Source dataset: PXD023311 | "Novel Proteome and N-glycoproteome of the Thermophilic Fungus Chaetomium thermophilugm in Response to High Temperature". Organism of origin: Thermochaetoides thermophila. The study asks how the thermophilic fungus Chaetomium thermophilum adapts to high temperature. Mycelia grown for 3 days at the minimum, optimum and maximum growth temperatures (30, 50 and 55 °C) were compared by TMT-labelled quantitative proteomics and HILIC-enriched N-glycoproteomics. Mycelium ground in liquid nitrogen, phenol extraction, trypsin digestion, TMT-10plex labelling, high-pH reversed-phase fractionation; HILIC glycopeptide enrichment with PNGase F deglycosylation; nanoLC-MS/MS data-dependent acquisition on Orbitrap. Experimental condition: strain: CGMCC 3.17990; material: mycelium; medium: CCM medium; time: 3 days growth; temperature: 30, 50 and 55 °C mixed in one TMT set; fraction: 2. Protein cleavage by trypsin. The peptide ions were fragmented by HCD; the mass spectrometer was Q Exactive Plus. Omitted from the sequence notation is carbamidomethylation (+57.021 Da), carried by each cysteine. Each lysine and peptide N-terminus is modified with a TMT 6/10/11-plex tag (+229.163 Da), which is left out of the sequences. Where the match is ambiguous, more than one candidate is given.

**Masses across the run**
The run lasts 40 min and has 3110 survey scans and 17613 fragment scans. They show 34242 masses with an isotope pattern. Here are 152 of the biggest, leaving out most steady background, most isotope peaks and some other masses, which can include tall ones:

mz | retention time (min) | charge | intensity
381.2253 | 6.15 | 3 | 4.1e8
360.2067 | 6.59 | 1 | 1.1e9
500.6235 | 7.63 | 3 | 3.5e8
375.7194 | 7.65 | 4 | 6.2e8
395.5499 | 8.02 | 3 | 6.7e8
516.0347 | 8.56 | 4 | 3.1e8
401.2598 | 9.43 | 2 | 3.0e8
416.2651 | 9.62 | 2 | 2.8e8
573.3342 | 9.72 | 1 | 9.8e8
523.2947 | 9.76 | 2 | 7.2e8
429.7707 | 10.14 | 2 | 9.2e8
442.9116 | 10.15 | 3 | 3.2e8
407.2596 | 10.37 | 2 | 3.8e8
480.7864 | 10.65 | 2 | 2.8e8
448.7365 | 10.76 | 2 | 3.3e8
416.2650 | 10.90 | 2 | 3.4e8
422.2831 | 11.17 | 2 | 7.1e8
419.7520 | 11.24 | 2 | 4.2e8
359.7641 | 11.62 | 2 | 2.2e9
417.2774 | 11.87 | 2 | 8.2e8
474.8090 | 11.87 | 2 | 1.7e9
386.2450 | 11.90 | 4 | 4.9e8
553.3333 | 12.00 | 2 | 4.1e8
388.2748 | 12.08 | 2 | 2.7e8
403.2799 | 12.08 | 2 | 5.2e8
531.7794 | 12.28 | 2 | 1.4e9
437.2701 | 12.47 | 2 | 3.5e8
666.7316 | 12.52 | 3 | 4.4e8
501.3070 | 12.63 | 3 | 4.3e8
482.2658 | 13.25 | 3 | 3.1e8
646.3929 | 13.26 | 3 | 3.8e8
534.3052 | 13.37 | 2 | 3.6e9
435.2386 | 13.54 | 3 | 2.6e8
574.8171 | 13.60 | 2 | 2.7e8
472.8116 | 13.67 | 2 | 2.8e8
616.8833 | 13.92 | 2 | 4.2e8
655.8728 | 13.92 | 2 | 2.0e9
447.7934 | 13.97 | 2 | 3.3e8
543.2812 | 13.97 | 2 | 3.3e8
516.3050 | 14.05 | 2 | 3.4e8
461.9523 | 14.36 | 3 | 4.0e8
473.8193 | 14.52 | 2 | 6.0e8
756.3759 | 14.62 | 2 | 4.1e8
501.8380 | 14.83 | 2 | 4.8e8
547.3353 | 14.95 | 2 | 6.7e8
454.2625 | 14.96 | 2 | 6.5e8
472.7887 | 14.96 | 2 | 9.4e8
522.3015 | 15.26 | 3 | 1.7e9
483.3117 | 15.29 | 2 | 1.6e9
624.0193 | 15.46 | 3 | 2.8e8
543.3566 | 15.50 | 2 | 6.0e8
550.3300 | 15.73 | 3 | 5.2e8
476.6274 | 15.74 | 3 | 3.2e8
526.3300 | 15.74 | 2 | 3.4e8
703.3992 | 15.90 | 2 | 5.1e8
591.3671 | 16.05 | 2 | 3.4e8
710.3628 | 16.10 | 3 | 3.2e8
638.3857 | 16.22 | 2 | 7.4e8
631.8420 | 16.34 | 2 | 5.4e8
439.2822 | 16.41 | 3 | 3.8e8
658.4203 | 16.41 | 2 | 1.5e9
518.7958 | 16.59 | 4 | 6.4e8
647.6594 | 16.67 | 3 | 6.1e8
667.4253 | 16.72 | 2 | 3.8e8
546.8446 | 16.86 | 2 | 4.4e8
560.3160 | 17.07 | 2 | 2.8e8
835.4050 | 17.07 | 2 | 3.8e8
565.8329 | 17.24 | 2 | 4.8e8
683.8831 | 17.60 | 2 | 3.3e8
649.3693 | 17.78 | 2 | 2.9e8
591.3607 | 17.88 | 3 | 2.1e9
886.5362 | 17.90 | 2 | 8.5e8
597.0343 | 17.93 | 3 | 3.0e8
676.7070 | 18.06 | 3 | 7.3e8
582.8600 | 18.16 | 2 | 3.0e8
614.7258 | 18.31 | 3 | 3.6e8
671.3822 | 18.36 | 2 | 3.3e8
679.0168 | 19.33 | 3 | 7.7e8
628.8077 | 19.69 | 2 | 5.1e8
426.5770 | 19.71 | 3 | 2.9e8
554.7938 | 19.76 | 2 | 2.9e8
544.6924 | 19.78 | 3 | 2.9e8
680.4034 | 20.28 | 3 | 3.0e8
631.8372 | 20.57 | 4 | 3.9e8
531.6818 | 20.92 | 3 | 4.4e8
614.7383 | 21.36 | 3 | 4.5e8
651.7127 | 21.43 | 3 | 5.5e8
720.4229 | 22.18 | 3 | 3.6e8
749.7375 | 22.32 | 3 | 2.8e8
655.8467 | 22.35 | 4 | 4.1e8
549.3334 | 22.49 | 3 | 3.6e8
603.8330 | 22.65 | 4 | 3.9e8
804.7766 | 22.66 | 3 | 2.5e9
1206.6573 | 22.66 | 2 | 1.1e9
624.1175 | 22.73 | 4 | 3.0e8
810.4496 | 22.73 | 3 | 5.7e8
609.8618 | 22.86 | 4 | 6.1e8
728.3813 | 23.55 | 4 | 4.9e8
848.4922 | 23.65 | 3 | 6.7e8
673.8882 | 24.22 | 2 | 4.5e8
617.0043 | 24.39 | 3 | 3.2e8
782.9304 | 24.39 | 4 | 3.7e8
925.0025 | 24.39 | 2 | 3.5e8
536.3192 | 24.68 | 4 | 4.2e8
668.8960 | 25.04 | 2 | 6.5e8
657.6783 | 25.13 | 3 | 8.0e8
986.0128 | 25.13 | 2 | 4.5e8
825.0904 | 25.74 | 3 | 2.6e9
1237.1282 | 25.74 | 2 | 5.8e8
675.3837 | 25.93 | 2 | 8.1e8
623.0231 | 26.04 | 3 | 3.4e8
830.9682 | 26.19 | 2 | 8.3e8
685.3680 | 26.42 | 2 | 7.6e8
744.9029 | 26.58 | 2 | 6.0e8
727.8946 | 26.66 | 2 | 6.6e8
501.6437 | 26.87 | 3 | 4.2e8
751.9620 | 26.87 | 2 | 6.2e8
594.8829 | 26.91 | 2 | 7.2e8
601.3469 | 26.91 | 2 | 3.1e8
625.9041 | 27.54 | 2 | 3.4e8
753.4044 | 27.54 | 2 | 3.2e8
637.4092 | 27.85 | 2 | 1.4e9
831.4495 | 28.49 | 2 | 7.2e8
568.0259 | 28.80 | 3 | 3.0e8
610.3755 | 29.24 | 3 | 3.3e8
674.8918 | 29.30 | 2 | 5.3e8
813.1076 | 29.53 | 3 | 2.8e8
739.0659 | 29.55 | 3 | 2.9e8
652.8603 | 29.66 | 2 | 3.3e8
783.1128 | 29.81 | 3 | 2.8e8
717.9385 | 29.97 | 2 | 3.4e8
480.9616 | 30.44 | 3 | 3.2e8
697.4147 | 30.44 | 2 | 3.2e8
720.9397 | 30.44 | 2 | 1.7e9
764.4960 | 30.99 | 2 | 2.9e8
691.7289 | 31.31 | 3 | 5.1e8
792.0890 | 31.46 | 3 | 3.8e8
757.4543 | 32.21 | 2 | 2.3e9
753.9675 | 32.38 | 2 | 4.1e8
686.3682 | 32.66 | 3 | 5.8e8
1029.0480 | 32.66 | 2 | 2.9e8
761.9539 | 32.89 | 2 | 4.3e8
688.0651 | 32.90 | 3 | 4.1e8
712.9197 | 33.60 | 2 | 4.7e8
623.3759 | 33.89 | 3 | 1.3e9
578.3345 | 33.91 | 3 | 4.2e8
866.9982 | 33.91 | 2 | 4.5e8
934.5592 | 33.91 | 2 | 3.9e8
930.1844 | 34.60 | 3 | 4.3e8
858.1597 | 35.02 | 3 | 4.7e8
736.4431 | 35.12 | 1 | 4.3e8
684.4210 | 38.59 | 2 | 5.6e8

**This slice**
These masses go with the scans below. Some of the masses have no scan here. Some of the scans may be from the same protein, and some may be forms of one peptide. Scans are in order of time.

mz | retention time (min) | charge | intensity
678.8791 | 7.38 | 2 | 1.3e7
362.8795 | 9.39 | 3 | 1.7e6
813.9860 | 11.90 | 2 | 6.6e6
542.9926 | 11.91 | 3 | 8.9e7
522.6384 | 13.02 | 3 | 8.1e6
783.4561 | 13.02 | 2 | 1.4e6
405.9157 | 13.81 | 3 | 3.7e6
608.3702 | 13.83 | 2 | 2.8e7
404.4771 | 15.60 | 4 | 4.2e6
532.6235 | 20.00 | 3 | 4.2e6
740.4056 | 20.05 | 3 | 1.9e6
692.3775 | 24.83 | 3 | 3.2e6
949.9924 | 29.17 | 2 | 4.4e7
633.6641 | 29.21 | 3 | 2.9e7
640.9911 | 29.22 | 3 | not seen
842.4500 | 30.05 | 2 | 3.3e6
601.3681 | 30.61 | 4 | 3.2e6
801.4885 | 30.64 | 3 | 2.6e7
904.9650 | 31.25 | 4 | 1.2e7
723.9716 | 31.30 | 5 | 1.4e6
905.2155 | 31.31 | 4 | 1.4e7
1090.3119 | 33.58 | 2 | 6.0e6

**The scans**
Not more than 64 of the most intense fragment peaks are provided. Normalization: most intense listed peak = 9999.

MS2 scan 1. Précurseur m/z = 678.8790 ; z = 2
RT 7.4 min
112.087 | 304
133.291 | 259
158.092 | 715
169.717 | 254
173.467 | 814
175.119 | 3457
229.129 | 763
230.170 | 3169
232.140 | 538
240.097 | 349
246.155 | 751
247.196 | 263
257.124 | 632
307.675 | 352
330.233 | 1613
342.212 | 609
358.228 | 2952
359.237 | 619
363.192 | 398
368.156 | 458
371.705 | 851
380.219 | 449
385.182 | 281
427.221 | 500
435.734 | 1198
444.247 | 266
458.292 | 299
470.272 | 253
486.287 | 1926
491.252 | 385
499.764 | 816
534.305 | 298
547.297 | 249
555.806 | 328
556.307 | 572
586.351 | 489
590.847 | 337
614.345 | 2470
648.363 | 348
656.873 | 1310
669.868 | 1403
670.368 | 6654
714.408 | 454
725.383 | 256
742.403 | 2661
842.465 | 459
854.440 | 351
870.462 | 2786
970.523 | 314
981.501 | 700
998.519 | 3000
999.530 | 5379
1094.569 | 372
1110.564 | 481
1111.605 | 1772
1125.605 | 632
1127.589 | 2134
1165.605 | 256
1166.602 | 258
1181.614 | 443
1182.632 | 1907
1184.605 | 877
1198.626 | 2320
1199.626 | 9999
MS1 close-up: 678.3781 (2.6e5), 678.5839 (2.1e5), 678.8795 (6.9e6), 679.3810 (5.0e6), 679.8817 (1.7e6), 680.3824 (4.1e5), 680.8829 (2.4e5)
What each peak is: 175.119 -> y_1 | 246.155 -> y_2 | 359.237 -> y_3 | 999.530 -> y_8 | 358.228 -> b_1 | 486.287 -> b_2 | 614.345 -> b_3 | 742.403 -> b_4 | 870.462 -> b_5 | 998.519 -> b_6 | 1111.605 -> b_7 | 1182.632 -> b_8 | 158.092 -> y_1-NH3 | 229.129 -> y_2-NH3 | 342.212 -> y_3-NH3 | 470.272 -> y_4-NH3 | 854.440 -> y_7-NH3 | 725.383 -> b_4-NH3 | 981.501 -> b_6-NH3 | 1094.569 -> b_7-NH3 | 1165.605 -> b_8-NH3 | 330.233 -> a_1 | 458.292 -> a_2 | 586.351 -> a_3 | 714.408 -> a_4 | 842.465 -> a_5 | 970.523 -> a_6 | 669.868 -> prec-H2O(2+) | 670.368 -> prec-NH3(2+) | 257.124 -> internal QQ | 385.182 -> internal QQQ | 112.087 -> Imm-R-NH3 | 230.170 -> tag ion | 1166.602 -> b_8-NH3 isotope
ID: QQQQQQLAR, firm

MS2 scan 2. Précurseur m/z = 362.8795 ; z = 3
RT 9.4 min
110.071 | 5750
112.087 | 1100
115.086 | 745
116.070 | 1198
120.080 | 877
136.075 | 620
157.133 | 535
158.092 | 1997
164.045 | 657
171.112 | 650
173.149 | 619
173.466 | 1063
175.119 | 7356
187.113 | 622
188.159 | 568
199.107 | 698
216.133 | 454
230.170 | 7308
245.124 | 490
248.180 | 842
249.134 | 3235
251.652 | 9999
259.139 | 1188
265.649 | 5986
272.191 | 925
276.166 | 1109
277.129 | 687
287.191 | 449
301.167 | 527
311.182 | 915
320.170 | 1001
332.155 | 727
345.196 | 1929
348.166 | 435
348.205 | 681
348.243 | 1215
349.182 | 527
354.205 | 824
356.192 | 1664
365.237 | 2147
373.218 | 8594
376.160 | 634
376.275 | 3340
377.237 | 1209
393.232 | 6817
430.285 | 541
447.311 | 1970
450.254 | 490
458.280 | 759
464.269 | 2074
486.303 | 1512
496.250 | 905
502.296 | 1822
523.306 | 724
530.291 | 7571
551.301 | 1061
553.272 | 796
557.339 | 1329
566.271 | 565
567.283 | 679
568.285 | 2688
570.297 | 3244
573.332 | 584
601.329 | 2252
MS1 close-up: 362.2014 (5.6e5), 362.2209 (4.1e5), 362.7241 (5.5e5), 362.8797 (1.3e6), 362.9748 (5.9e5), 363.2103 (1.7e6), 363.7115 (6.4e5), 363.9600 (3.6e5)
What each peak is: 175.119 -> y_1 | 276.166 -> y_2 | 373.218 -> y_3 | 187.113 -> y_3(2+) | 486.303 -> y_4 | 557.339 -> y_5 | 393.232 -> b_1 | 530.291 -> b_2 | 265.649 -> b_2(2+) | 601.329 -> b_3 | 301.167 -> b_3(2+) | 158.092 -> y_1-NH3 | 259.139 -> y_2-NH3 | 356.192 -> y_3-NH3 | 365.237 -> a_1 | 502.296 -> a_2 | 573.332 -> a_3 | 171.112 -> internal PT-CO | 199.107 -> internal PT | 110.071 -> Imm-H | 112.087 -> Imm-R-NH3 | 136.075 -> Imm-Y | 230.170 -> tag ion
ID: YHAIPTR, firm

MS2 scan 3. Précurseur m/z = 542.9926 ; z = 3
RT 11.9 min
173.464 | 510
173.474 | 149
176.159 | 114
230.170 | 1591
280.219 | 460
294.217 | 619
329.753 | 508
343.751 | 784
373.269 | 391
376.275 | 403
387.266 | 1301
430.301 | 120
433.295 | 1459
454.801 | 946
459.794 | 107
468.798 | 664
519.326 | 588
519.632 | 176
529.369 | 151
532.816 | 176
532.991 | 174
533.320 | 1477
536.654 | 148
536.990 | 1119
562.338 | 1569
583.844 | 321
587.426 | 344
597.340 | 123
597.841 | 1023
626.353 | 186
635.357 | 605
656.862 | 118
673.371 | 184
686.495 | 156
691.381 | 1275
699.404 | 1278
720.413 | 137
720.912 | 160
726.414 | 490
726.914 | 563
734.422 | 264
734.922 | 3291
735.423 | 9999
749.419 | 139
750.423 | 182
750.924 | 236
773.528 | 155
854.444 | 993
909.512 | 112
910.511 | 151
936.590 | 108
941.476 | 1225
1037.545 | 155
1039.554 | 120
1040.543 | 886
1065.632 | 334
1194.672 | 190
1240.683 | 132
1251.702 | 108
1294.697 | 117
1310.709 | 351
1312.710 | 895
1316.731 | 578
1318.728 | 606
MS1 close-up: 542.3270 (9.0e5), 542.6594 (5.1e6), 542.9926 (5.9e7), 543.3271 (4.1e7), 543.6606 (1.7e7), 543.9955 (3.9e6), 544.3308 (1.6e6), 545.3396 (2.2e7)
What each peak is: 376.275 -> y_1 | 433.295 -> y_2 | 562.338 -> y_3 | 691.381 -> y_4 | 854.444 -> y_5 | 941.476 -> y_6 | 1040.543 -> y_7 | 587.426 -> b_1 | 294.217 -> b_1(2+) | 686.495 -> b_2 | 343.751 -> b_2(2+) | 773.528 -> b_3 | 387.266 -> b_3(2+) | 936.590 -> b_4 | 468.798 -> b_4(2+) | 1065.632 -> b_5 | 533.320 -> b_5(2+) | 1194.672 -> b_6 | 597.841 -> b_6(2+) | 1251.702 -> b_7 | 626.353 -> b_7(2+) | 673.371 -> y_4-H2O | 459.794 -> b_4-H2O(2+) | 536.990 -> prec-H2O(3+) | 230.170 -> tag ion
ID: KVSYEEGK, firm

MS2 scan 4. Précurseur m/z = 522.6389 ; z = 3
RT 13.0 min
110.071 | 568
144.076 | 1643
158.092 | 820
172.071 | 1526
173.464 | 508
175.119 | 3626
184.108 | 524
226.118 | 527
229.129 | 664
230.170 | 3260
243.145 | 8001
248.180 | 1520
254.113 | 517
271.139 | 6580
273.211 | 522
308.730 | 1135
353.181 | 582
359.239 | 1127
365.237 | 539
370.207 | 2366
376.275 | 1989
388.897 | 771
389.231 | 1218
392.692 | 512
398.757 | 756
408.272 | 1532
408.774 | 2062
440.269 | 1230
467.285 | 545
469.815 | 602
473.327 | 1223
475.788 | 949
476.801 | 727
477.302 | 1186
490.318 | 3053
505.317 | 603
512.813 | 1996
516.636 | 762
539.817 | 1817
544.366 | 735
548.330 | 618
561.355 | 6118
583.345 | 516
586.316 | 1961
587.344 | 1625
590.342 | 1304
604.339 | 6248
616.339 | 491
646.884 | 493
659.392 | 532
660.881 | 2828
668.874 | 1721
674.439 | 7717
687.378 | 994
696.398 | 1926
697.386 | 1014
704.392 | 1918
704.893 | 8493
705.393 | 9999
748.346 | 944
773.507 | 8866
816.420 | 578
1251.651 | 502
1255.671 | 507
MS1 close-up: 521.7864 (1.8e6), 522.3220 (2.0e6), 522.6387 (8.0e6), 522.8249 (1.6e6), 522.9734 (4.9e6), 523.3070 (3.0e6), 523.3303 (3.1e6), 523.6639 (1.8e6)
What each peak is: 175.119 -> y_1 | 359.239 -> y_3 | 616.339 -> y_5 | 687.378 -> y_6 | 816.420 -> y_7 | 587.344 -> y_8(2+) | 440.269 -> b_3(2+) | 475.788 -> b_4(2+) | 539.817 -> b_5(2+) | 604.339 -> b_6(2+) | 660.881 -> b_7(2+) | 696.398 -> b_8(2+) | 158.092 -> y_1-NH3 | 229.129 -> y_2-NH3 | 365.237 -> a_1 | 516.636 -> prec-H2O(3+) | 230.170 -> tag ion
ID: YKEAQELAR, firm

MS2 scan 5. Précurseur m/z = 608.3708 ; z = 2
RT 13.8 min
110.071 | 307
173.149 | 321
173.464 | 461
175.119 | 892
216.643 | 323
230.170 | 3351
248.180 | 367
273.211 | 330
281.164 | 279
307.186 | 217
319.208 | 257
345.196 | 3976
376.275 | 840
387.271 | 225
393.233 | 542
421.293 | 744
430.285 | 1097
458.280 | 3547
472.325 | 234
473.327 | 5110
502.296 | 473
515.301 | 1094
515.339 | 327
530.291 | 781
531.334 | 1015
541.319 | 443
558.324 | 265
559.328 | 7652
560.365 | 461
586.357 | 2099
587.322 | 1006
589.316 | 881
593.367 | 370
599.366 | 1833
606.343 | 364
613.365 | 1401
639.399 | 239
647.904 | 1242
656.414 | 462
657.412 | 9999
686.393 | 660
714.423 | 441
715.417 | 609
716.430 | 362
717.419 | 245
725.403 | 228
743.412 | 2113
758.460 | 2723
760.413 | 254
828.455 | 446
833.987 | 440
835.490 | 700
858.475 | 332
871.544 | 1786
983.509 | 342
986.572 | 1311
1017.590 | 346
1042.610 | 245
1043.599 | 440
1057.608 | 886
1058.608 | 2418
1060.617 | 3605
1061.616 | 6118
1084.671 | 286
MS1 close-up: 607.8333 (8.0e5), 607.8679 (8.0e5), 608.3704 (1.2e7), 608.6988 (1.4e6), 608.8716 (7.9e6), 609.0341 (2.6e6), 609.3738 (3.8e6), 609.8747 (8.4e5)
What each peak is: 376.275 -> y_1 | 473.327 -> y_2 | 657.412 -> y_4 | 758.460 -> y_5 | 871.544 -> y_6 | 345.196 -> b_1 | 458.280 -> b_2 | 559.328 -> b_3 | 743.412 -> b_5 | 639.399 -> y_4-H2O | 541.319 -> b_3-H2O | 725.403 -> b_5-H2O | 430.285 -> a_2 | 531.334 -> a_3 | 715.417 -> a_5 | 599.366 -> prec-H2O(2+) | 230.170 -> tag ion
ID: DLTPSPK, firm

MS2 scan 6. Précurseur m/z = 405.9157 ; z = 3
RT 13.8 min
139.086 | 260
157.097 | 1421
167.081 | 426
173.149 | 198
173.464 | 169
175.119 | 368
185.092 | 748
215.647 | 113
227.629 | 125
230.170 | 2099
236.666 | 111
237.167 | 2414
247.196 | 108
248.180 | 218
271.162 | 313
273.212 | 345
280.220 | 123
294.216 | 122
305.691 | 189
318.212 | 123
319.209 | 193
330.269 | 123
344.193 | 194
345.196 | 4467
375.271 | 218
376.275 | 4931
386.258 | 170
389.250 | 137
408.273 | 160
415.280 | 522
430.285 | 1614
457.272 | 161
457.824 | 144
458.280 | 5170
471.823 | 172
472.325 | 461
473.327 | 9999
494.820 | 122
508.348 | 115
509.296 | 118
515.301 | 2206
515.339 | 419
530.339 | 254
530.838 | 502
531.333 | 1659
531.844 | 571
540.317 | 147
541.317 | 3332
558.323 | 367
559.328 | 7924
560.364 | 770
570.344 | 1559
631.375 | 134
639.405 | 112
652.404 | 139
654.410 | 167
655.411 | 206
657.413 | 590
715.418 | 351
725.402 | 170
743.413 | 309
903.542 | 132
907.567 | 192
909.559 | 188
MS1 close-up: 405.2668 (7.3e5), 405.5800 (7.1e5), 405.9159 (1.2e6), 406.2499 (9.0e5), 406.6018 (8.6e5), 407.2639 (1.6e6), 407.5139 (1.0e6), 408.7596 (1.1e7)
The same neutral mass as scan 5, at another charge and at about the same time. Recurring here: that scan's b_1, b_2, b_3, b_5, y_1, y_2 and y_4.
What each peak is: 376.275 -> y_1 | 473.327 -> y_2 | 237.167 -> y_2(2+) | 560.364 -> y_3 | 657.413 -> y_4 | 345.196 -> b_1 | 458.280 -> b_2 | 559.328 -> b_3 | 743.413 -> b_5 | 639.405 -> y_4-H2O | 541.317 -> b_3-H2O | 725.402 -> b_5-H2O | 430.285 -> a_2 | 531.333 -> a_3 | 715.418 -> a_5 | 157.097 -> internal PS-CO | 167.081 -> internal PS-H2O | 185.092 -> internal PS | 230.170 -> tag ion
ID: DLTPSPK, firm

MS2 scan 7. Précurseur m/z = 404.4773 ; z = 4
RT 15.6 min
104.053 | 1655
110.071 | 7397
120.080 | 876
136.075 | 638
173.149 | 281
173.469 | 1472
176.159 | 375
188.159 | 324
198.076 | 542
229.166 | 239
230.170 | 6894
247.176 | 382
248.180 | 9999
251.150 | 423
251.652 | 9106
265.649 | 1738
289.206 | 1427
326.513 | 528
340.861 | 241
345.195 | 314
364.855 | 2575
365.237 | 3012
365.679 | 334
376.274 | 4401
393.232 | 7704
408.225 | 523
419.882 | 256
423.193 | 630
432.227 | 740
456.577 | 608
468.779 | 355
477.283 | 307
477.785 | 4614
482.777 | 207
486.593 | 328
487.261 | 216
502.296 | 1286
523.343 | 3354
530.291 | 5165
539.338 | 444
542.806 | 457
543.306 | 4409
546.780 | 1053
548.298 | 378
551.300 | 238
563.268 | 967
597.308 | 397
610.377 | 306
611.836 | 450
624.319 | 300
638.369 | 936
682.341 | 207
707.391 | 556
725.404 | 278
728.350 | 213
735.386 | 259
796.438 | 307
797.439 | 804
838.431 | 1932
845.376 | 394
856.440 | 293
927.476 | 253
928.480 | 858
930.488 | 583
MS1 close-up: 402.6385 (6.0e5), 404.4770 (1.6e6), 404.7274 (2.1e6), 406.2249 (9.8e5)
What each peak is: 376.274 -> y_1 | 523.343 -> y_2 | 638.369 -> y_3 | 611.836 -> y_8(2+) | 408.225 -> y_8(3+) | 393.232 -> b_1 | 546.780 -> b_7(2+) | 365.237 -> a_1 | 120.080 -> Imm-F | 136.075 -> Imm-Y | 230.170 -> tag ion
ID: YAREVEDFK, tentative

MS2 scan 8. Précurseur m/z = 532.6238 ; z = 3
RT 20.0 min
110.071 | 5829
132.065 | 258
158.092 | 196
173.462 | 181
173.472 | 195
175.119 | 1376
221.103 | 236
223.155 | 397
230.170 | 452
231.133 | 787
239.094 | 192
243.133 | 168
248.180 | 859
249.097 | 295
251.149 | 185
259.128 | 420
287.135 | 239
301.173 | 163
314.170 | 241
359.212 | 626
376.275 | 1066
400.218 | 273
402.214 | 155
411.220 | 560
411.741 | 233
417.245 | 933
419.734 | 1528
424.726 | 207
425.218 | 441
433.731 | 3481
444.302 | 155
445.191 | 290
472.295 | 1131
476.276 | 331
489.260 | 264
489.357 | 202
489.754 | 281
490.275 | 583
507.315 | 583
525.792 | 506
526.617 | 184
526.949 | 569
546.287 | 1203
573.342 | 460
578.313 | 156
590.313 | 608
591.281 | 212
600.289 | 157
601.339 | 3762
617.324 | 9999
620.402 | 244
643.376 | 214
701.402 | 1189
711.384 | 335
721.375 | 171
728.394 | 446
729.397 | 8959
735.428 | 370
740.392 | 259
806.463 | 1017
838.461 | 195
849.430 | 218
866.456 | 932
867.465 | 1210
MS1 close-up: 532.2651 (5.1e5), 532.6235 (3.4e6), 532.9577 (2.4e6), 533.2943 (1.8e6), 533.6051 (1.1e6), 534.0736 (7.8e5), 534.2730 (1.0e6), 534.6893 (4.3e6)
What each peak is: 175.119 -> y_1 | 417.245 -> y_3 | 546.287 -> y_4 | 617.324 -> y_5 | 867.465 -> y_7 | 359.212 -> b_1 | 472.295 -> b_2 | 601.339 -> b_3 | 729.397 -> b_4 | 866.456 -> b_5 | 433.731 -> b_5(2+) | 490.275 -> b_6(2+) | 525.792 -> b_7(2+) | 590.313 -> b_8(2+) | 158.092 -> y_1-NH3 | 287.135 -> y_2-NH3 | 400.218 -> y_3-NH3 | 489.260 -> y_8-H2O(2+) | 489.754 -> y_8-NH3(2+) | 849.430 -> b_5-NH3 | 424.726 -> b_5-H2O(2+) | 425.218 -> b_5-NH3(2+) | 444.302 -> a_2 | 573.342 -> a_3 | 701.402 -> a_4 | 838.461 -> a_5 | 526.617 -> prec-H2O(3+) | 526.949 -> prec-NH3(3+) | 223.155 -> internal HI-CO | 243.133 -> internal LE | 251.149 -> internal HI | 314.170 -> internal IAE | 110.071 -> Imm-H | 230.170 -> tag ion
ID: ELEQHIAELER, firm

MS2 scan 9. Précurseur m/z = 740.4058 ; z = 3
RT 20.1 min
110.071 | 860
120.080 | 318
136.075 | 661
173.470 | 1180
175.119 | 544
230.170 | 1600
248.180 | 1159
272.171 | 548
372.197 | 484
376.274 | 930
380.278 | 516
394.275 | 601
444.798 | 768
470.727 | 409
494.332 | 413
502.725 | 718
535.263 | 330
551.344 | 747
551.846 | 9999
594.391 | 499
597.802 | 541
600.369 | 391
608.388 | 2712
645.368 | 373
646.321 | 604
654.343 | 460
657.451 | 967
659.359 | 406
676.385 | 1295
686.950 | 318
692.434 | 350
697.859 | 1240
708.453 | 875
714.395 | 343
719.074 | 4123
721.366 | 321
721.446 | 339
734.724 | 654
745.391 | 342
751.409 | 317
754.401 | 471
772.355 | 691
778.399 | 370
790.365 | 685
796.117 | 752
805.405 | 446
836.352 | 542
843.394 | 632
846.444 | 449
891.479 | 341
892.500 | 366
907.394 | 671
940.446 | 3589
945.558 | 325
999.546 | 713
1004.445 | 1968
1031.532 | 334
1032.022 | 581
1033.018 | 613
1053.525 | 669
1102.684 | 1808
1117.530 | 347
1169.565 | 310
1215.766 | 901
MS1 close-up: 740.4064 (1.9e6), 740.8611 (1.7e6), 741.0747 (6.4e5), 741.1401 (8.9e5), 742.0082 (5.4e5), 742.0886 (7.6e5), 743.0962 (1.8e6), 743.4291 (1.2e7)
What each peak is: 175.119 -> y_1 | 836.352 -> y_7 | 907.394 -> y_8 | 1004.445 -> y_9 | 502.725 -> y_9(2+) | 1117.530 -> y_10 | 394.275 -> b_3(2+) | 444.798 -> b_4(2+) | 494.332 -> b_5(2+) | 1102.684 -> b_6 | 551.846 -> b_6(2+) | 1215.766 -> b_7 | 608.388 -> b_7(2+) | 692.434 -> b_9(2+) | 372.197 -> y_3-CH4SO | 772.355 -> y_7-CH4SO | 843.394 -> y_8-CH4SO | 940.446 -> y_9-CH4SO | 470.727 -> y_9-CH4SO(2+) | 1053.525 -> y_10-CH4SO | 719.074 -> prec-CH4SO(3+) | 734.724 -> prec-NH3(3+) | 230.170 -> tag ion
ID: KSITVDIPAGVEDNM[Oxidation]R, firm

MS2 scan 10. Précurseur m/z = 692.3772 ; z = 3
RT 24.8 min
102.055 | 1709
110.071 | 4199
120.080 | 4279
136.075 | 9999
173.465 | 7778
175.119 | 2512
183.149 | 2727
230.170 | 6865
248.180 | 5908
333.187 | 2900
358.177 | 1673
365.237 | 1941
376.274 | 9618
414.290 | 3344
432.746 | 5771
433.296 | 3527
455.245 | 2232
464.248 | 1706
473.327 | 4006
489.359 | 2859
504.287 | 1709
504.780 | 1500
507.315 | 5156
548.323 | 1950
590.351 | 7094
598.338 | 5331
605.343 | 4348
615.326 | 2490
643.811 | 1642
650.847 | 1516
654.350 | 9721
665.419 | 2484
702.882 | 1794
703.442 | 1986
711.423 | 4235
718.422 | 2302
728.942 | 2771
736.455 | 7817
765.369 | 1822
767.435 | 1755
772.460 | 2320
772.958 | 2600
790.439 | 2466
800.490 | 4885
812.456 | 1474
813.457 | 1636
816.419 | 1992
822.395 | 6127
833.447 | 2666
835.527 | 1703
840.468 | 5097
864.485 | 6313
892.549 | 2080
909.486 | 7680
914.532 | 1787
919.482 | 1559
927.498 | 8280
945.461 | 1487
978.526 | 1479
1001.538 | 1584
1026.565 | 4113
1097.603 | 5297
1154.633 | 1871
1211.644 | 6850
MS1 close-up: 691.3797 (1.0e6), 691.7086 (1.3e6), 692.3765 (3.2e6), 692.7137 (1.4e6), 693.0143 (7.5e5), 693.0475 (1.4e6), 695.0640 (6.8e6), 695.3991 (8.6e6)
What each peak is: 376.274 -> y_1 | 433.296 -> y_2 | 548.323 -> y_3 | 605.343 -> y_4 | 765.369 -> y_5 | 822.395 -> y_6 | 414.290 -> b_2 | 665.419 -> b_5 | 736.455 -> b_6 | 835.527 -> b_7 | 892.549 -> b_8 | 1154.633 -> b_10 | 120.080 -> Imm-F | 230.170 -> tag ion
ID: ALPPGAVGFDVGCGN[Deamidated]GK, good

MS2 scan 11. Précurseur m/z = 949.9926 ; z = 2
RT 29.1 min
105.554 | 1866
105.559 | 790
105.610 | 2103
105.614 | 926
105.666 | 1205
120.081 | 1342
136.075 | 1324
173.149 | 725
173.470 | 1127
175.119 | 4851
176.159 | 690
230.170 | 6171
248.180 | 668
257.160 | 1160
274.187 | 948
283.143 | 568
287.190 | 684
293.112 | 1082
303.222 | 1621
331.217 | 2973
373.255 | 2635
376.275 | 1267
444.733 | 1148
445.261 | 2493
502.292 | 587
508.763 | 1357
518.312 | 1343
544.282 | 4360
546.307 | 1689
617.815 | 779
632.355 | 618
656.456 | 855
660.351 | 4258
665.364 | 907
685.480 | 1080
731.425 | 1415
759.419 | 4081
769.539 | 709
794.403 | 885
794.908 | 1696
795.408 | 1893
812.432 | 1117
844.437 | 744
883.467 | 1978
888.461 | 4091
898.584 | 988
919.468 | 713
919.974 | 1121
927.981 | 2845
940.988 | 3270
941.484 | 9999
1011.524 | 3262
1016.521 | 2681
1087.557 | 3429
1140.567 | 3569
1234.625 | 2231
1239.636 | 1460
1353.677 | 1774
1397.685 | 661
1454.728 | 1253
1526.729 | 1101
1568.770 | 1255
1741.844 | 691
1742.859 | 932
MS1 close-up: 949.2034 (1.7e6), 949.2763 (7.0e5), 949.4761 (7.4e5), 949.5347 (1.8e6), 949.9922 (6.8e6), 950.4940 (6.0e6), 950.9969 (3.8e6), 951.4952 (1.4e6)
What each peak is: 175.119 -> y_1 | 274.187 -> y_2 | 373.255 -> y_3 | 665.364 -> y_5 | 812.432 -> y_6 | 883.467 -> y_7 | 1011.524 -> y_8 | 1140.567 -> y_9 | 1239.636 -> y_10 | 1353.677 -> y_11 | 1454.728 -> y_12 | 1568.770 -> y_13 | 331.217 -> b_1 | 445.261 -> b_2 | 546.307 -> b_3 | 660.351 -> b_4 | 759.419 -> b_5 | 888.461 -> b_6 | 1016.521 -> b_7 | 1087.557 -> b_8 | 1234.625 -> b_9 | 1397.685 -> b_10 | 1526.729 -> b_11 | 257.160 -> y_2-NH3 | 795.408 -> y_6-NH3 | 303.222 -> a_1 | 518.312 -> a_3 | 632.355 -> a_4 | 731.425 -> a_5 | 940.988 -> prec-H2O(2+) | 941.484 -> prec-NH3(2+) | 293.112 -> internal YE | 120.081 -> Imm-F | 136.075 -> Imm-Y | 230.170 -> tag ion
ID: TNTNVEQAFYEVVR, firm

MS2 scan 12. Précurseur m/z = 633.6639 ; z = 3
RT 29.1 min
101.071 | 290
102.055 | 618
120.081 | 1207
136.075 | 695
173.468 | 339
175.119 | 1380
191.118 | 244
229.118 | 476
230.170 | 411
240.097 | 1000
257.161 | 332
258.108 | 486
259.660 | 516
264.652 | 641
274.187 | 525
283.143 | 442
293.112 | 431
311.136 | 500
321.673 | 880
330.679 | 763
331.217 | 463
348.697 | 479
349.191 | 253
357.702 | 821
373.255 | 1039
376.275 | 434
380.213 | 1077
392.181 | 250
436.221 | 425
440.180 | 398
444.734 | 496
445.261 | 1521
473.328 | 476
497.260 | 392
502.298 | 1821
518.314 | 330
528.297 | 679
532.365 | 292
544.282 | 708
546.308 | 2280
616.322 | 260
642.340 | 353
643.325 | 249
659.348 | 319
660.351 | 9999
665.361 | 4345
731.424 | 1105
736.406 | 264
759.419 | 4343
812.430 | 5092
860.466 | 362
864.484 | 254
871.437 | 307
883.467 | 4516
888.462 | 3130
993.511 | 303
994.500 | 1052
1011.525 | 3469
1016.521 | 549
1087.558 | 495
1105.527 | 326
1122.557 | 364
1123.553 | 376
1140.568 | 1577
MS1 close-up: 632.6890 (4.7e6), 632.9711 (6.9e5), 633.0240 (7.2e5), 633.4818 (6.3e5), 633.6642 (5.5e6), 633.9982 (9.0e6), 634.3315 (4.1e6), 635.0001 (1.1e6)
The same neutral mass as scan 11, in a different charge state and at about the same time. Shared peaks include scan 11's y_1, y_2, y_3, y_5, y_6, y_7, y_8 and y_9.
What each peak is: 175.119 -> y_1 | 274.187 -> y_2 | 373.255 -> y_3 | 502.298 -> y_4 | 665.361 -> y_5 | 812.430 -> y_6 | 883.467 -> y_7 | 1011.525 -> y_8 | 1140.568 -> y_9 | 331.217 -> b_1 | 445.261 -> b_2 | 546.308 -> b_3 | 660.351 -> b_4 | 759.419 -> b_5 | 888.462 -> b_6 | 1016.521 -> b_7 | 1087.558 -> b_8 | 257.161 -> y_2-NH3 | 993.511 -> y_8-H2O | 994.500 -> y_8-NH3 | 497.260 -> y_8-H2O(2+) | 1122.557 -> y_9-H2O | 528.297 -> b_3-H2O | 642.340 -> b_4-H2O | 643.325 -> b_4-NH3 | 871.437 -> b_6-NH3 | 518.314 -> a_3 | 731.424 -> a_5 | 860.466 -> a_6 | 229.118 -> internal VE | 240.097 -> internal EQ-H2O | 258.108 -> internal EQ | 293.112 -> internal YE | 392.181 -> internal YEV | 440.180 -> internal FYE | 101.071 -> Imm-Q | 102.055 -> Imm-E | 120.081 -> Imm-F | 136.075 -> Imm-Y | 230.170 -> tag ion | 1123.553 -> y_9-H2O isotope
ID: TNTNVEQAFYEVVR, firm

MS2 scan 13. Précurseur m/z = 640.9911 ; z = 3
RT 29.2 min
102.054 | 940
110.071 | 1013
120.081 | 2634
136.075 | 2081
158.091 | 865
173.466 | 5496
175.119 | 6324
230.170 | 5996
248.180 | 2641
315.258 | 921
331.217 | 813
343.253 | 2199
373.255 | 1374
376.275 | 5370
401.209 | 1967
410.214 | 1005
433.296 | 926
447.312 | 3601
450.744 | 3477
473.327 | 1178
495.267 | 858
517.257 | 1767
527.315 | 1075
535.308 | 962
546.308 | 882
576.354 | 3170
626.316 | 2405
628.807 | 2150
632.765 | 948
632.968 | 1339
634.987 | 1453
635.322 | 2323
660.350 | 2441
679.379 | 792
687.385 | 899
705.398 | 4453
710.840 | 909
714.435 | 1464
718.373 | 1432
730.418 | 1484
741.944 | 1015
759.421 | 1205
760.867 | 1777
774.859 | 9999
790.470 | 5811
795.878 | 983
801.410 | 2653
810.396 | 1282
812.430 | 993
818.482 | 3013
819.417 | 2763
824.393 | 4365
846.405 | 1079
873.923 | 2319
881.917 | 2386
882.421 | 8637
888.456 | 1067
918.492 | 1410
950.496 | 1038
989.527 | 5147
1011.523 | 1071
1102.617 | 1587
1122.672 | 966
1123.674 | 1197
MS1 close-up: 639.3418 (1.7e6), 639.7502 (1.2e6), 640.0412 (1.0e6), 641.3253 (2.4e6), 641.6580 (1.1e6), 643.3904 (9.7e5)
Relative to scan 11, this peptide measures about 21.98 Da heavier. The peaks in common include that scan's b_1, b_3, b_4, b_5, y_1, y_3, y_6 and y_8.
What each peak is: 175.119 -> y_1 | 373.255 -> y_3 | 812.430 -> y_6 | 1011.523 -> y_8 | 795.878 -> y_13(2+) | 331.217 -> b_1 | 546.308 -> b_3 | 660.350 -> b_4 | 759.421 -> b_5 | 158.091 -> y_1-NH3 | 634.987 -> prec-H2O(3+) | 635.322 -> prec-NH3(3+) | 102.054 -> Imm-E | 120.081 -> Imm-F | 136.075 -> Imm-Y | 230.170 -> tag ion
ID: TNTNVEQAFYEVVR + a sodium ion in place of a proton (+21.982 Da) (site open), fair

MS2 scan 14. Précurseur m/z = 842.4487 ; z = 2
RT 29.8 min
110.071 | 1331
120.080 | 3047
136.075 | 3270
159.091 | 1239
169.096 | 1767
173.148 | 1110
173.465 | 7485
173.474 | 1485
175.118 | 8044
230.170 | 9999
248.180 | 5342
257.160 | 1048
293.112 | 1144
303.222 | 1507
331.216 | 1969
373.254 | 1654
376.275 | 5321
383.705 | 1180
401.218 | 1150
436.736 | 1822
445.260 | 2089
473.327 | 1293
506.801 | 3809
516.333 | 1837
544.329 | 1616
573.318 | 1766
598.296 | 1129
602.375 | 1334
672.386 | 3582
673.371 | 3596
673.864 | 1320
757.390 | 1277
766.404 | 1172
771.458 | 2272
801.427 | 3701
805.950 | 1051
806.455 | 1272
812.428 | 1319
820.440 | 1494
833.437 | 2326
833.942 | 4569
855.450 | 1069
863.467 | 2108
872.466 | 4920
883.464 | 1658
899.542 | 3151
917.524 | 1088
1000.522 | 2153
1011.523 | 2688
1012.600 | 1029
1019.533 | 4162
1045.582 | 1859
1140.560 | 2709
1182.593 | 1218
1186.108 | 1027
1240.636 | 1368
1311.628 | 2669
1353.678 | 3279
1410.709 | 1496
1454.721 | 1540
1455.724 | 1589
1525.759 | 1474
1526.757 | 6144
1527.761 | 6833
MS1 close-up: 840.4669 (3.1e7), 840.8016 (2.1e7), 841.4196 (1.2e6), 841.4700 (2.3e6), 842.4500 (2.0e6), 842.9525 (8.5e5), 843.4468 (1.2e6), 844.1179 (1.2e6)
Compared with scan 12, the neutral mass is about 215.09 Da lighter. Recurring here: scan 12's b_1, b_2, y_1, y_3, y_6, y_7, y_8 and y_9. Moved by the same mass: that scan's b_5 to 544.329 (b_3 here), b_6 to 673.371 (b_4 here), b_7 to 801.427 (b_5 here), b_8 to 872.466 (b_6 here).
What each peak is: 175.118 -> y_1 | 373.254 -> y_3 | 812.428 -> y_6 | 883.464 -> y_7 | 1011.523 -> y_8 | 1140.560 -> y_9 | 1353.678 -> y_11 | 331.216 -> b_1 | 445.260 -> b_2 | 544.329 -> b_3 | 673.371 -> b_4 | 801.427 -> b_5 | 872.466 -> b_6 | 1019.533 -> b_7 | 1182.593 -> b_8 | 1311.628 -> b_9 | 1410.709 -> b_10 | 257.160 -> y_2-NH3 | 303.222 -> a_1 | 516.333 -> a_3 | 833.437 -> prec-H2O(2+) | 293.112 -> internal YE | 120.080 -> Imm-F | 136.075 -> Imm-Y | 230.170 -> tag ion | 833.942 -> prec-H2O(2+) isotope
ID: TNVEQAFYEVVR, firm

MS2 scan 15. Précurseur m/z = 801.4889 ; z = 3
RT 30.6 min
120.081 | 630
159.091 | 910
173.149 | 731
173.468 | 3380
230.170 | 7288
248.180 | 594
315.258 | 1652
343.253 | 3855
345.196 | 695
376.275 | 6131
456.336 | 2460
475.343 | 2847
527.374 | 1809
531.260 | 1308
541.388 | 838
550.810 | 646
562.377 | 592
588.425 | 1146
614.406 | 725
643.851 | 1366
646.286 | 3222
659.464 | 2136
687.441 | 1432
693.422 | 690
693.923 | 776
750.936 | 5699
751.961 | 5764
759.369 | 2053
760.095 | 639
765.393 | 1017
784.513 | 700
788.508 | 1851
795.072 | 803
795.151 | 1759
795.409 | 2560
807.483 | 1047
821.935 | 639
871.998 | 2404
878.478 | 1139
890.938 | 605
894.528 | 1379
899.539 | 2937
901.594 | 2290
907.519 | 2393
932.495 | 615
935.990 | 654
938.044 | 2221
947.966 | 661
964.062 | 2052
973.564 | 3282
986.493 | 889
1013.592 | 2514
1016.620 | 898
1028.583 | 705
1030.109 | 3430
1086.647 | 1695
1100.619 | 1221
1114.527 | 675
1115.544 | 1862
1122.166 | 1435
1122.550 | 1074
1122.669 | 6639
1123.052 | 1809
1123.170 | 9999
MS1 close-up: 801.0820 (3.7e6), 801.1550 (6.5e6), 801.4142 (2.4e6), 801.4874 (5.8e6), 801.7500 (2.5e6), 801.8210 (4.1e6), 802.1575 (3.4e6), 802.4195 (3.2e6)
What each peak is: 376.275 -> y_1 | 475.343 -> y_2 | 588.425 -> y_3 | 659.464 -> y_4 | 788.508 -> y_5 | 901.594 -> y_6 | 1016.620 -> y_7 | 687.441 -> y_8(2+) | 751.961 -> y_9(2+) | 894.528 -> y_12(2+) | 938.044 -> y_13(2+) | 973.564 -> y_14(2+) | 1030.109 -> y_15(2+) | 343.253 -> b_1 | 456.336 -> b_2 | 527.374 -> b_3 | 614.406 -> b_4 | 784.513 -> b_6 | 899.539 -> b_7 | 1028.583 -> b_8 | 693.422 -> b_9(2+) | 750.936 -> b_10(2+) | 807.483 -> b_11(2+) | 871.998 -> b_12(2+) | 907.519 -> b_13(2+) | 964.062 -> b_14(2+) | 1013.592 -> b_15(2+) | 315.258 -> a_1 | 795.151 -> prec-H2O(3+) | 230.170 -> tag ion | 693.923 -> b_9(2+) isotope
ID: LIASGLDEKDIEAIVK as its M+1 isotope, firm

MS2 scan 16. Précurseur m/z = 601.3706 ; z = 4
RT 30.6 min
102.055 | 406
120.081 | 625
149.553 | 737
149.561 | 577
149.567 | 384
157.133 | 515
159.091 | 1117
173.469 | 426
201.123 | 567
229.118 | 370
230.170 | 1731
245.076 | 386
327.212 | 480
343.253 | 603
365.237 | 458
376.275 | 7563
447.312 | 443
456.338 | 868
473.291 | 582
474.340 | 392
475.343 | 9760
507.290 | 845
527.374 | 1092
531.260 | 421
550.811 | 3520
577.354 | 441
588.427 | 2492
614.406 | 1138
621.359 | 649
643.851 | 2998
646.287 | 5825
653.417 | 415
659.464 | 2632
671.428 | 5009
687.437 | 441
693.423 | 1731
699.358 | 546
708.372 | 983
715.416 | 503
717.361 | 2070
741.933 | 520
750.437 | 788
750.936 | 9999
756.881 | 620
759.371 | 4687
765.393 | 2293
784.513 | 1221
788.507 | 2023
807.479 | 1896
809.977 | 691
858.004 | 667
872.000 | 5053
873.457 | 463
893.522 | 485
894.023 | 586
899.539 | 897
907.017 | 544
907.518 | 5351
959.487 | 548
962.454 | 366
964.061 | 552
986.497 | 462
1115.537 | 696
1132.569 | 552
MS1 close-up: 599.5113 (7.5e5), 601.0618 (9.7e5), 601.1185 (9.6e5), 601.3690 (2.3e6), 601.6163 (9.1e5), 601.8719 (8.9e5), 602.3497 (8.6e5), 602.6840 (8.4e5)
What each peak is: 376.275 -> y_1 | 475.343 -> y_2 | 588.427 -> y_3 | 659.464 -> y_4 | 788.507 -> y_5 | 687.437 -> y_8(2+) | 343.253 -> b_1 | 456.338 -> b_2 | 527.374 -> b_3 | 614.406 -> b_4 | 671.428 -> b_5 | 784.513 -> b_6 | 899.539 -> b_7 | 693.423 -> b_9(2+) | 750.936 -> b_10(2+) | 807.479 -> b_11(2+) | 872.000 -> b_12(2+) | 907.518 -> b_13(2+) | 964.061 -> b_14(2+) | 653.417 -> b_5-H2O | 741.933 -> b_10-H2O(2+) | 201.123 -> internal LD-CO | 229.118 -> internal LD | 245.076 -> internal DE | 473.291 -> internal KD | 715.416 -> internal LDEK | 717.361 -> internal DEKD | 102.055 -> Imm-E | 230.170 -> tag ion
ID: LIASGLDEKDIEAIVK as its M+1 isotope, firm

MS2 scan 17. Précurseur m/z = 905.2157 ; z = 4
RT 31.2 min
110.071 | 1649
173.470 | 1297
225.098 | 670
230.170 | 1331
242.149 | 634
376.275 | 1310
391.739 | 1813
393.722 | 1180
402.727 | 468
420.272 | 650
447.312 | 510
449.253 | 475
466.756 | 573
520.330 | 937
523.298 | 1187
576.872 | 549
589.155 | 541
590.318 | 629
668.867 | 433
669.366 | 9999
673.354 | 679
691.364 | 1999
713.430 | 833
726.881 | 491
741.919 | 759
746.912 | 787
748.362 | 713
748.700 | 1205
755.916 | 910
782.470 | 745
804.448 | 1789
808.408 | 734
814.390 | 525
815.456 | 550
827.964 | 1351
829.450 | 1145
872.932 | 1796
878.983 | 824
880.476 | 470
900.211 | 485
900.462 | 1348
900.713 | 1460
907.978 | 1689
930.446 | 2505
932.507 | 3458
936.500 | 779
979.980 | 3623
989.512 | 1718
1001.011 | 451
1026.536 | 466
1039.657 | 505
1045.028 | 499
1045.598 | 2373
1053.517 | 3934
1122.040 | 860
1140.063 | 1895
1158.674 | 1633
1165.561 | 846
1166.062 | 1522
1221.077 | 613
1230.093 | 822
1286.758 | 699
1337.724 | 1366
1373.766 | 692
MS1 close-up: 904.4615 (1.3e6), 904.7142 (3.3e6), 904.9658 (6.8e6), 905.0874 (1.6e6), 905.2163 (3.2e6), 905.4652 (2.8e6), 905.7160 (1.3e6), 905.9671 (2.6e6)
What each peak is: 376.275 -> y_1 | 782.470 -> y_4 | 391.739 -> y_4(2+) | 449.253 -> y_5(2+) | 1026.536 -> y_6 | 1337.724 -> y_9 | 669.366 -> y_9(2+) | 726.881 -> y_10(2+) | 808.408 -> y_11(2+) | 872.932 -> y_12(2+) | 930.446 -> y_13(2+) | 979.980 -> y_14(2+) | 1053.517 -> y_15(2+) | 1122.040 -> y_16(2+) | 748.362 -> y_16(3+) | 1165.561 -> y_17(2+) | 590.318 -> b_3 | 691.364 -> b_4 | 804.448 -> b_5 | 932.507 -> b_6 | 1045.598 -> b_7 | 1158.674 -> b_8 | 1373.766 -> b_10 | 755.916 -> b_11(2+) | 829.450 -> b_12(2+) | 878.983 -> b_13(2+) | 936.500 -> b_14(2+) | 1001.011 -> b_15(2+) | 1140.063 -> b_17(2+) | 880.476 -> y_5-NH3 | 1221.077 -> y_18-NH3(2+) | 673.354 -> b_4-H2O | 746.912 -> b_11-H2O(2+) | 900.211 -> prec-H2O(4+) | 900.462 -> prec-NH3(4+) | 225.098 -> internal SH | 242.149 -> internal IQ | 110.071 -> Imm-H | 230.170 -> tag ion | 748.700 -> y_16(3+) isotope | 900.713 -> prec-NH3(4+) isotope | 1166.062 -> y_17(2+) isotope
ID: SCLTIQLIQSHFVDEYDPTIEDSYRK as its M+2 isotope, firm

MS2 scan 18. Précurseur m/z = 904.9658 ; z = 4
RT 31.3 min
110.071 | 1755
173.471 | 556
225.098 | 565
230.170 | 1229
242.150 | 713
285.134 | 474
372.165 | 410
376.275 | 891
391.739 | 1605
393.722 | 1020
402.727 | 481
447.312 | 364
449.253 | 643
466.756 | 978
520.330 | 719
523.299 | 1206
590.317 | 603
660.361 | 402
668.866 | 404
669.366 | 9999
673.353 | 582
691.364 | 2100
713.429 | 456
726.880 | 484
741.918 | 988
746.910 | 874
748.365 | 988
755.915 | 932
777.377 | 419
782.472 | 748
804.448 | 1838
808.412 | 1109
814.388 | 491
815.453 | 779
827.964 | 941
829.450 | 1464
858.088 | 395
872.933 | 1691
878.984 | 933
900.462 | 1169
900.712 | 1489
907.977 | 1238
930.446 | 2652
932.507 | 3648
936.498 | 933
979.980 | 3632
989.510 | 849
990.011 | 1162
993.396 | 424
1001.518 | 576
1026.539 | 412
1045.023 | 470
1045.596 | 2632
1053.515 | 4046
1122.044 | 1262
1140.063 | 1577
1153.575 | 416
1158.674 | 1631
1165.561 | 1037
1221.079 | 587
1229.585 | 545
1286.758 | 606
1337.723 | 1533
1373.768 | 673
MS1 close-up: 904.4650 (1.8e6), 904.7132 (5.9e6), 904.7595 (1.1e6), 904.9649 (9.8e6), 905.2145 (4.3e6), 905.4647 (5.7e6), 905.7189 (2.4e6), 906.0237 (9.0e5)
What each peak is: 376.275 -> y_1 | 782.472 -> y_4 | 391.739 -> y_4(2+) | 449.253 -> y_5(2+) | 1026.539 -> y_6 | 1337.723 -> y_9 | 669.366 -> y_9(2+) | 726.880 -> y_10(2+) | 808.412 -> y_11(2+) | 872.933 -> y_12(2+) | 930.446 -> y_13(2+) | 979.980 -> y_14(2+) | 1053.515 -> y_15(2+) | 1122.044 -> y_16(2+) | 748.365 -> y_16(3+) | 1165.561 -> y_17(2+) | 777.377 -> y_17(3+) | 1229.585 -> y_18(2+) | 590.317 -> b_3 | 691.364 -> b_4 | 804.448 -> b_5 | 932.507 -> b_6 | 1045.596 -> b_7 | 1158.674 -> b_8 | 1373.768 -> b_10 | 755.915 -> b_11(2+) | 829.450 -> b_12(2+) | 878.984 -> b_13(2+) | 936.498 -> b_14(2+) | 1140.063 -> b_17(2+) | 660.361 -> y_9-H2O(2+) | 1221.079 -> y_18-NH3(2+) | 673.353 -> b_4-H2O | 746.910 -> b_11-H2O(2+) | 900.462 -> prec-NH3(4+) | 225.098 -> internal SH | 242.150 -> internal IQ | 285.134 -> internal HF | 372.165 -> internal SHF | 110.071 -> Imm-H | 230.170 -> tag ion | 900.712 -> prec-NH3(4+) isotope
ID: SCLTIQLIQSHFVDEYDPTIEDSYRK as its M+1 isotope, firm

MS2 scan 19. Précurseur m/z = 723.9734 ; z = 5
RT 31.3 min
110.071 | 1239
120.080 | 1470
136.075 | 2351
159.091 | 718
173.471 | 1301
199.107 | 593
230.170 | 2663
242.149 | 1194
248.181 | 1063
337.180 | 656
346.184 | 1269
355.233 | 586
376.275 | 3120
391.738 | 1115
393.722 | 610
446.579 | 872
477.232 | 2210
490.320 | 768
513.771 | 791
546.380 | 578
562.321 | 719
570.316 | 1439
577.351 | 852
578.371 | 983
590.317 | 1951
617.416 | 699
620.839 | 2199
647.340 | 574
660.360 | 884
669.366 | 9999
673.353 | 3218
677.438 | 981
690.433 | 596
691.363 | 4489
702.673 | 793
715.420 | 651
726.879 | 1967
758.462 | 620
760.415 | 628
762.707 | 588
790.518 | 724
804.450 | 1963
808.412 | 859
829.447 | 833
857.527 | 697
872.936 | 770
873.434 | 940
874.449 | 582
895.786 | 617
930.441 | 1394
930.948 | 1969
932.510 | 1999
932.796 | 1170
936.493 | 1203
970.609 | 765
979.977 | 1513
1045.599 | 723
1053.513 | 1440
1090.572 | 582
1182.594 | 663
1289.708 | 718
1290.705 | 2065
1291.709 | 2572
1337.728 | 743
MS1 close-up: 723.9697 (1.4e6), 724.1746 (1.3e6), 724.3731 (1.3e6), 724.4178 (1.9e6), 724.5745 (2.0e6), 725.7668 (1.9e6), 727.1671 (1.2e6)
What each peak is: 376.275 -> y_1 | 391.738 -> y_4(2+) | 513.771 -> y_6(2+) | 570.316 -> y_7(2+) | 620.839 -> y_8(2+) | 1337.728 -> y_9 | 669.366 -> y_9(2+) | 446.579 -> y_9(3+) | 726.879 -> y_10(2+) | 808.412 -> y_11(2+) | 872.936 -> y_12(2+) | 930.441 -> y_13(2+) | 979.977 -> y_14(2+) | 1053.513 -> y_15(2+) | 702.673 -> y_15(3+) | 477.232 -> b_2 | 590.317 -> b_3 | 691.363 -> b_4 | 804.450 -> b_5 | 932.510 -> b_6 | 1045.599 -> b_7 | 829.447 -> b_12(2+) | 936.493 -> b_14(2+) | 660.360 -> y_9-H2O(2+) | 673.353 -> b_4-H2O | 562.321 -> a_3 | 199.107 -> internal PT | 242.149 -> internal IQ | 355.233 -> internal IQL | 110.071 -> Imm-H | 120.080 -> Imm-F | 136.075 -> Imm-Y | 230.170 -> tag ion | 873.434 -> y_12(2+) isotope | 930.948 -> y_13(2+) isotope
ID: SCLTIQLIQSHFVDEYDPTIEDSYRK, firm

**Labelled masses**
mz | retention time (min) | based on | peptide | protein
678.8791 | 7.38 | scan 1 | QQQQQQLAR | Uncharacterized protein (G0RZI0)
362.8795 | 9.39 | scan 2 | YHAIPTR | DUF726-domain-containing protein (G0SD57)
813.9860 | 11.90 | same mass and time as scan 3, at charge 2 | KVSYEEGK | Ras-like protein (G0S3W0)
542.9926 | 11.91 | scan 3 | KVSYEEGK | Ras-like protein (G0S3W0)
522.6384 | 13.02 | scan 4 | YKEAQELAR | Uncharacterized protein (G0RZI0)
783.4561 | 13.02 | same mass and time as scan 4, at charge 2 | YKEAQELAR | Uncharacterized protein (G0RZI0)
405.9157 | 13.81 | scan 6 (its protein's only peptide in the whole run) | DLTPSPK | Translation machinery-associated protein 20 (G0S4J5) (rests on one peptide)
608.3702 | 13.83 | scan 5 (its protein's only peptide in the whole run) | DLTPSPK | Translation machinery-associated protein 20 (G0S4J5) (rests on one peptide)
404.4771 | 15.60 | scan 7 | YAREVEDFK (only a guess) | DUF726-domain-containing protein (G0SD57), if the peptide is right
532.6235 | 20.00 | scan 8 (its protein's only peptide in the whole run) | ELEQHIAELER | Aldo-keto reductase-like protein (G0SFR8) (rests on one peptide)
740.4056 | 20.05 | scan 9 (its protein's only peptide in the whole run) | KSITVDIPAGVEDNM[Oxidation]R | DnaJ homolog 1, mitochondrial (G0S3Q7) (rests on one peptide)
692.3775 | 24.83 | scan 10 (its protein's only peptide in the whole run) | ALPPGAVGFDVGCGN[Deamidated]GK | Methyltransferase type 11 domain-containing protein (G0S016) (rests on one peptide)
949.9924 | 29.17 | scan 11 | TNTNVEQAFYEVVR | Ras-like protein (G0S3W0)
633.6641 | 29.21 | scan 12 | TNTNVEQAFYEVVR | Ras-like protein (G0S3W0)
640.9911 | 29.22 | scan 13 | TNTNVEQAFYEVVR and a sodium ion in place of a proton (+21.982 Da), position not fixed by the fragments (uncertain) | Ras-like protein (G0S3W0), if the peptide is right
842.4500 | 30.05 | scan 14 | TNVEQAFYEVVR | Ras-like protein (G0S3W0)
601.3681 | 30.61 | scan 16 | LIASGLDEKDIEAIVK as its M+1 isotope | Uncharacterized protein (G0RZI0)
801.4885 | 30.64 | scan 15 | LIASGLDEKDIEAIVK as its M+1 isotope | Uncharacterized protein (G0RZI0)
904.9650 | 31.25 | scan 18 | SCLTIQLIQSHFVDEYDPTIEDSYRK as its M+1 isotope | Ras-like protein (G0S3W0)
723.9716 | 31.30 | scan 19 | SCLTIQLIQSHFVDEYDPTIEDSYRK | Ras-like protein (G0S3W0)
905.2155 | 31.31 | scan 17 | SCLTIQLIQSHFVDEYDPTIEDSYRK as its M+2 isotope | Ras-like protein (G0S3W0)
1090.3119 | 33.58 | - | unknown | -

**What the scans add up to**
- Scans 1, 4, 15 and 16: 3 peptides of Uncharacterized protein (CTHT_0003030, G0RZI0, Chaetomium thermophilum). These scans cover residues 275-283, 570-585 and 609-617 of its 742 residues.
- Scans 3, 11, 12, 14, 17, 18 and 19: 4 peptides of Ras-like protein (CTHT_0039070, G0S3W0, Chaetomium thermophilum). These scans cover residues 22-47, 130-137 and 154-167 of its 214 residues. Scan 13 may belong here too.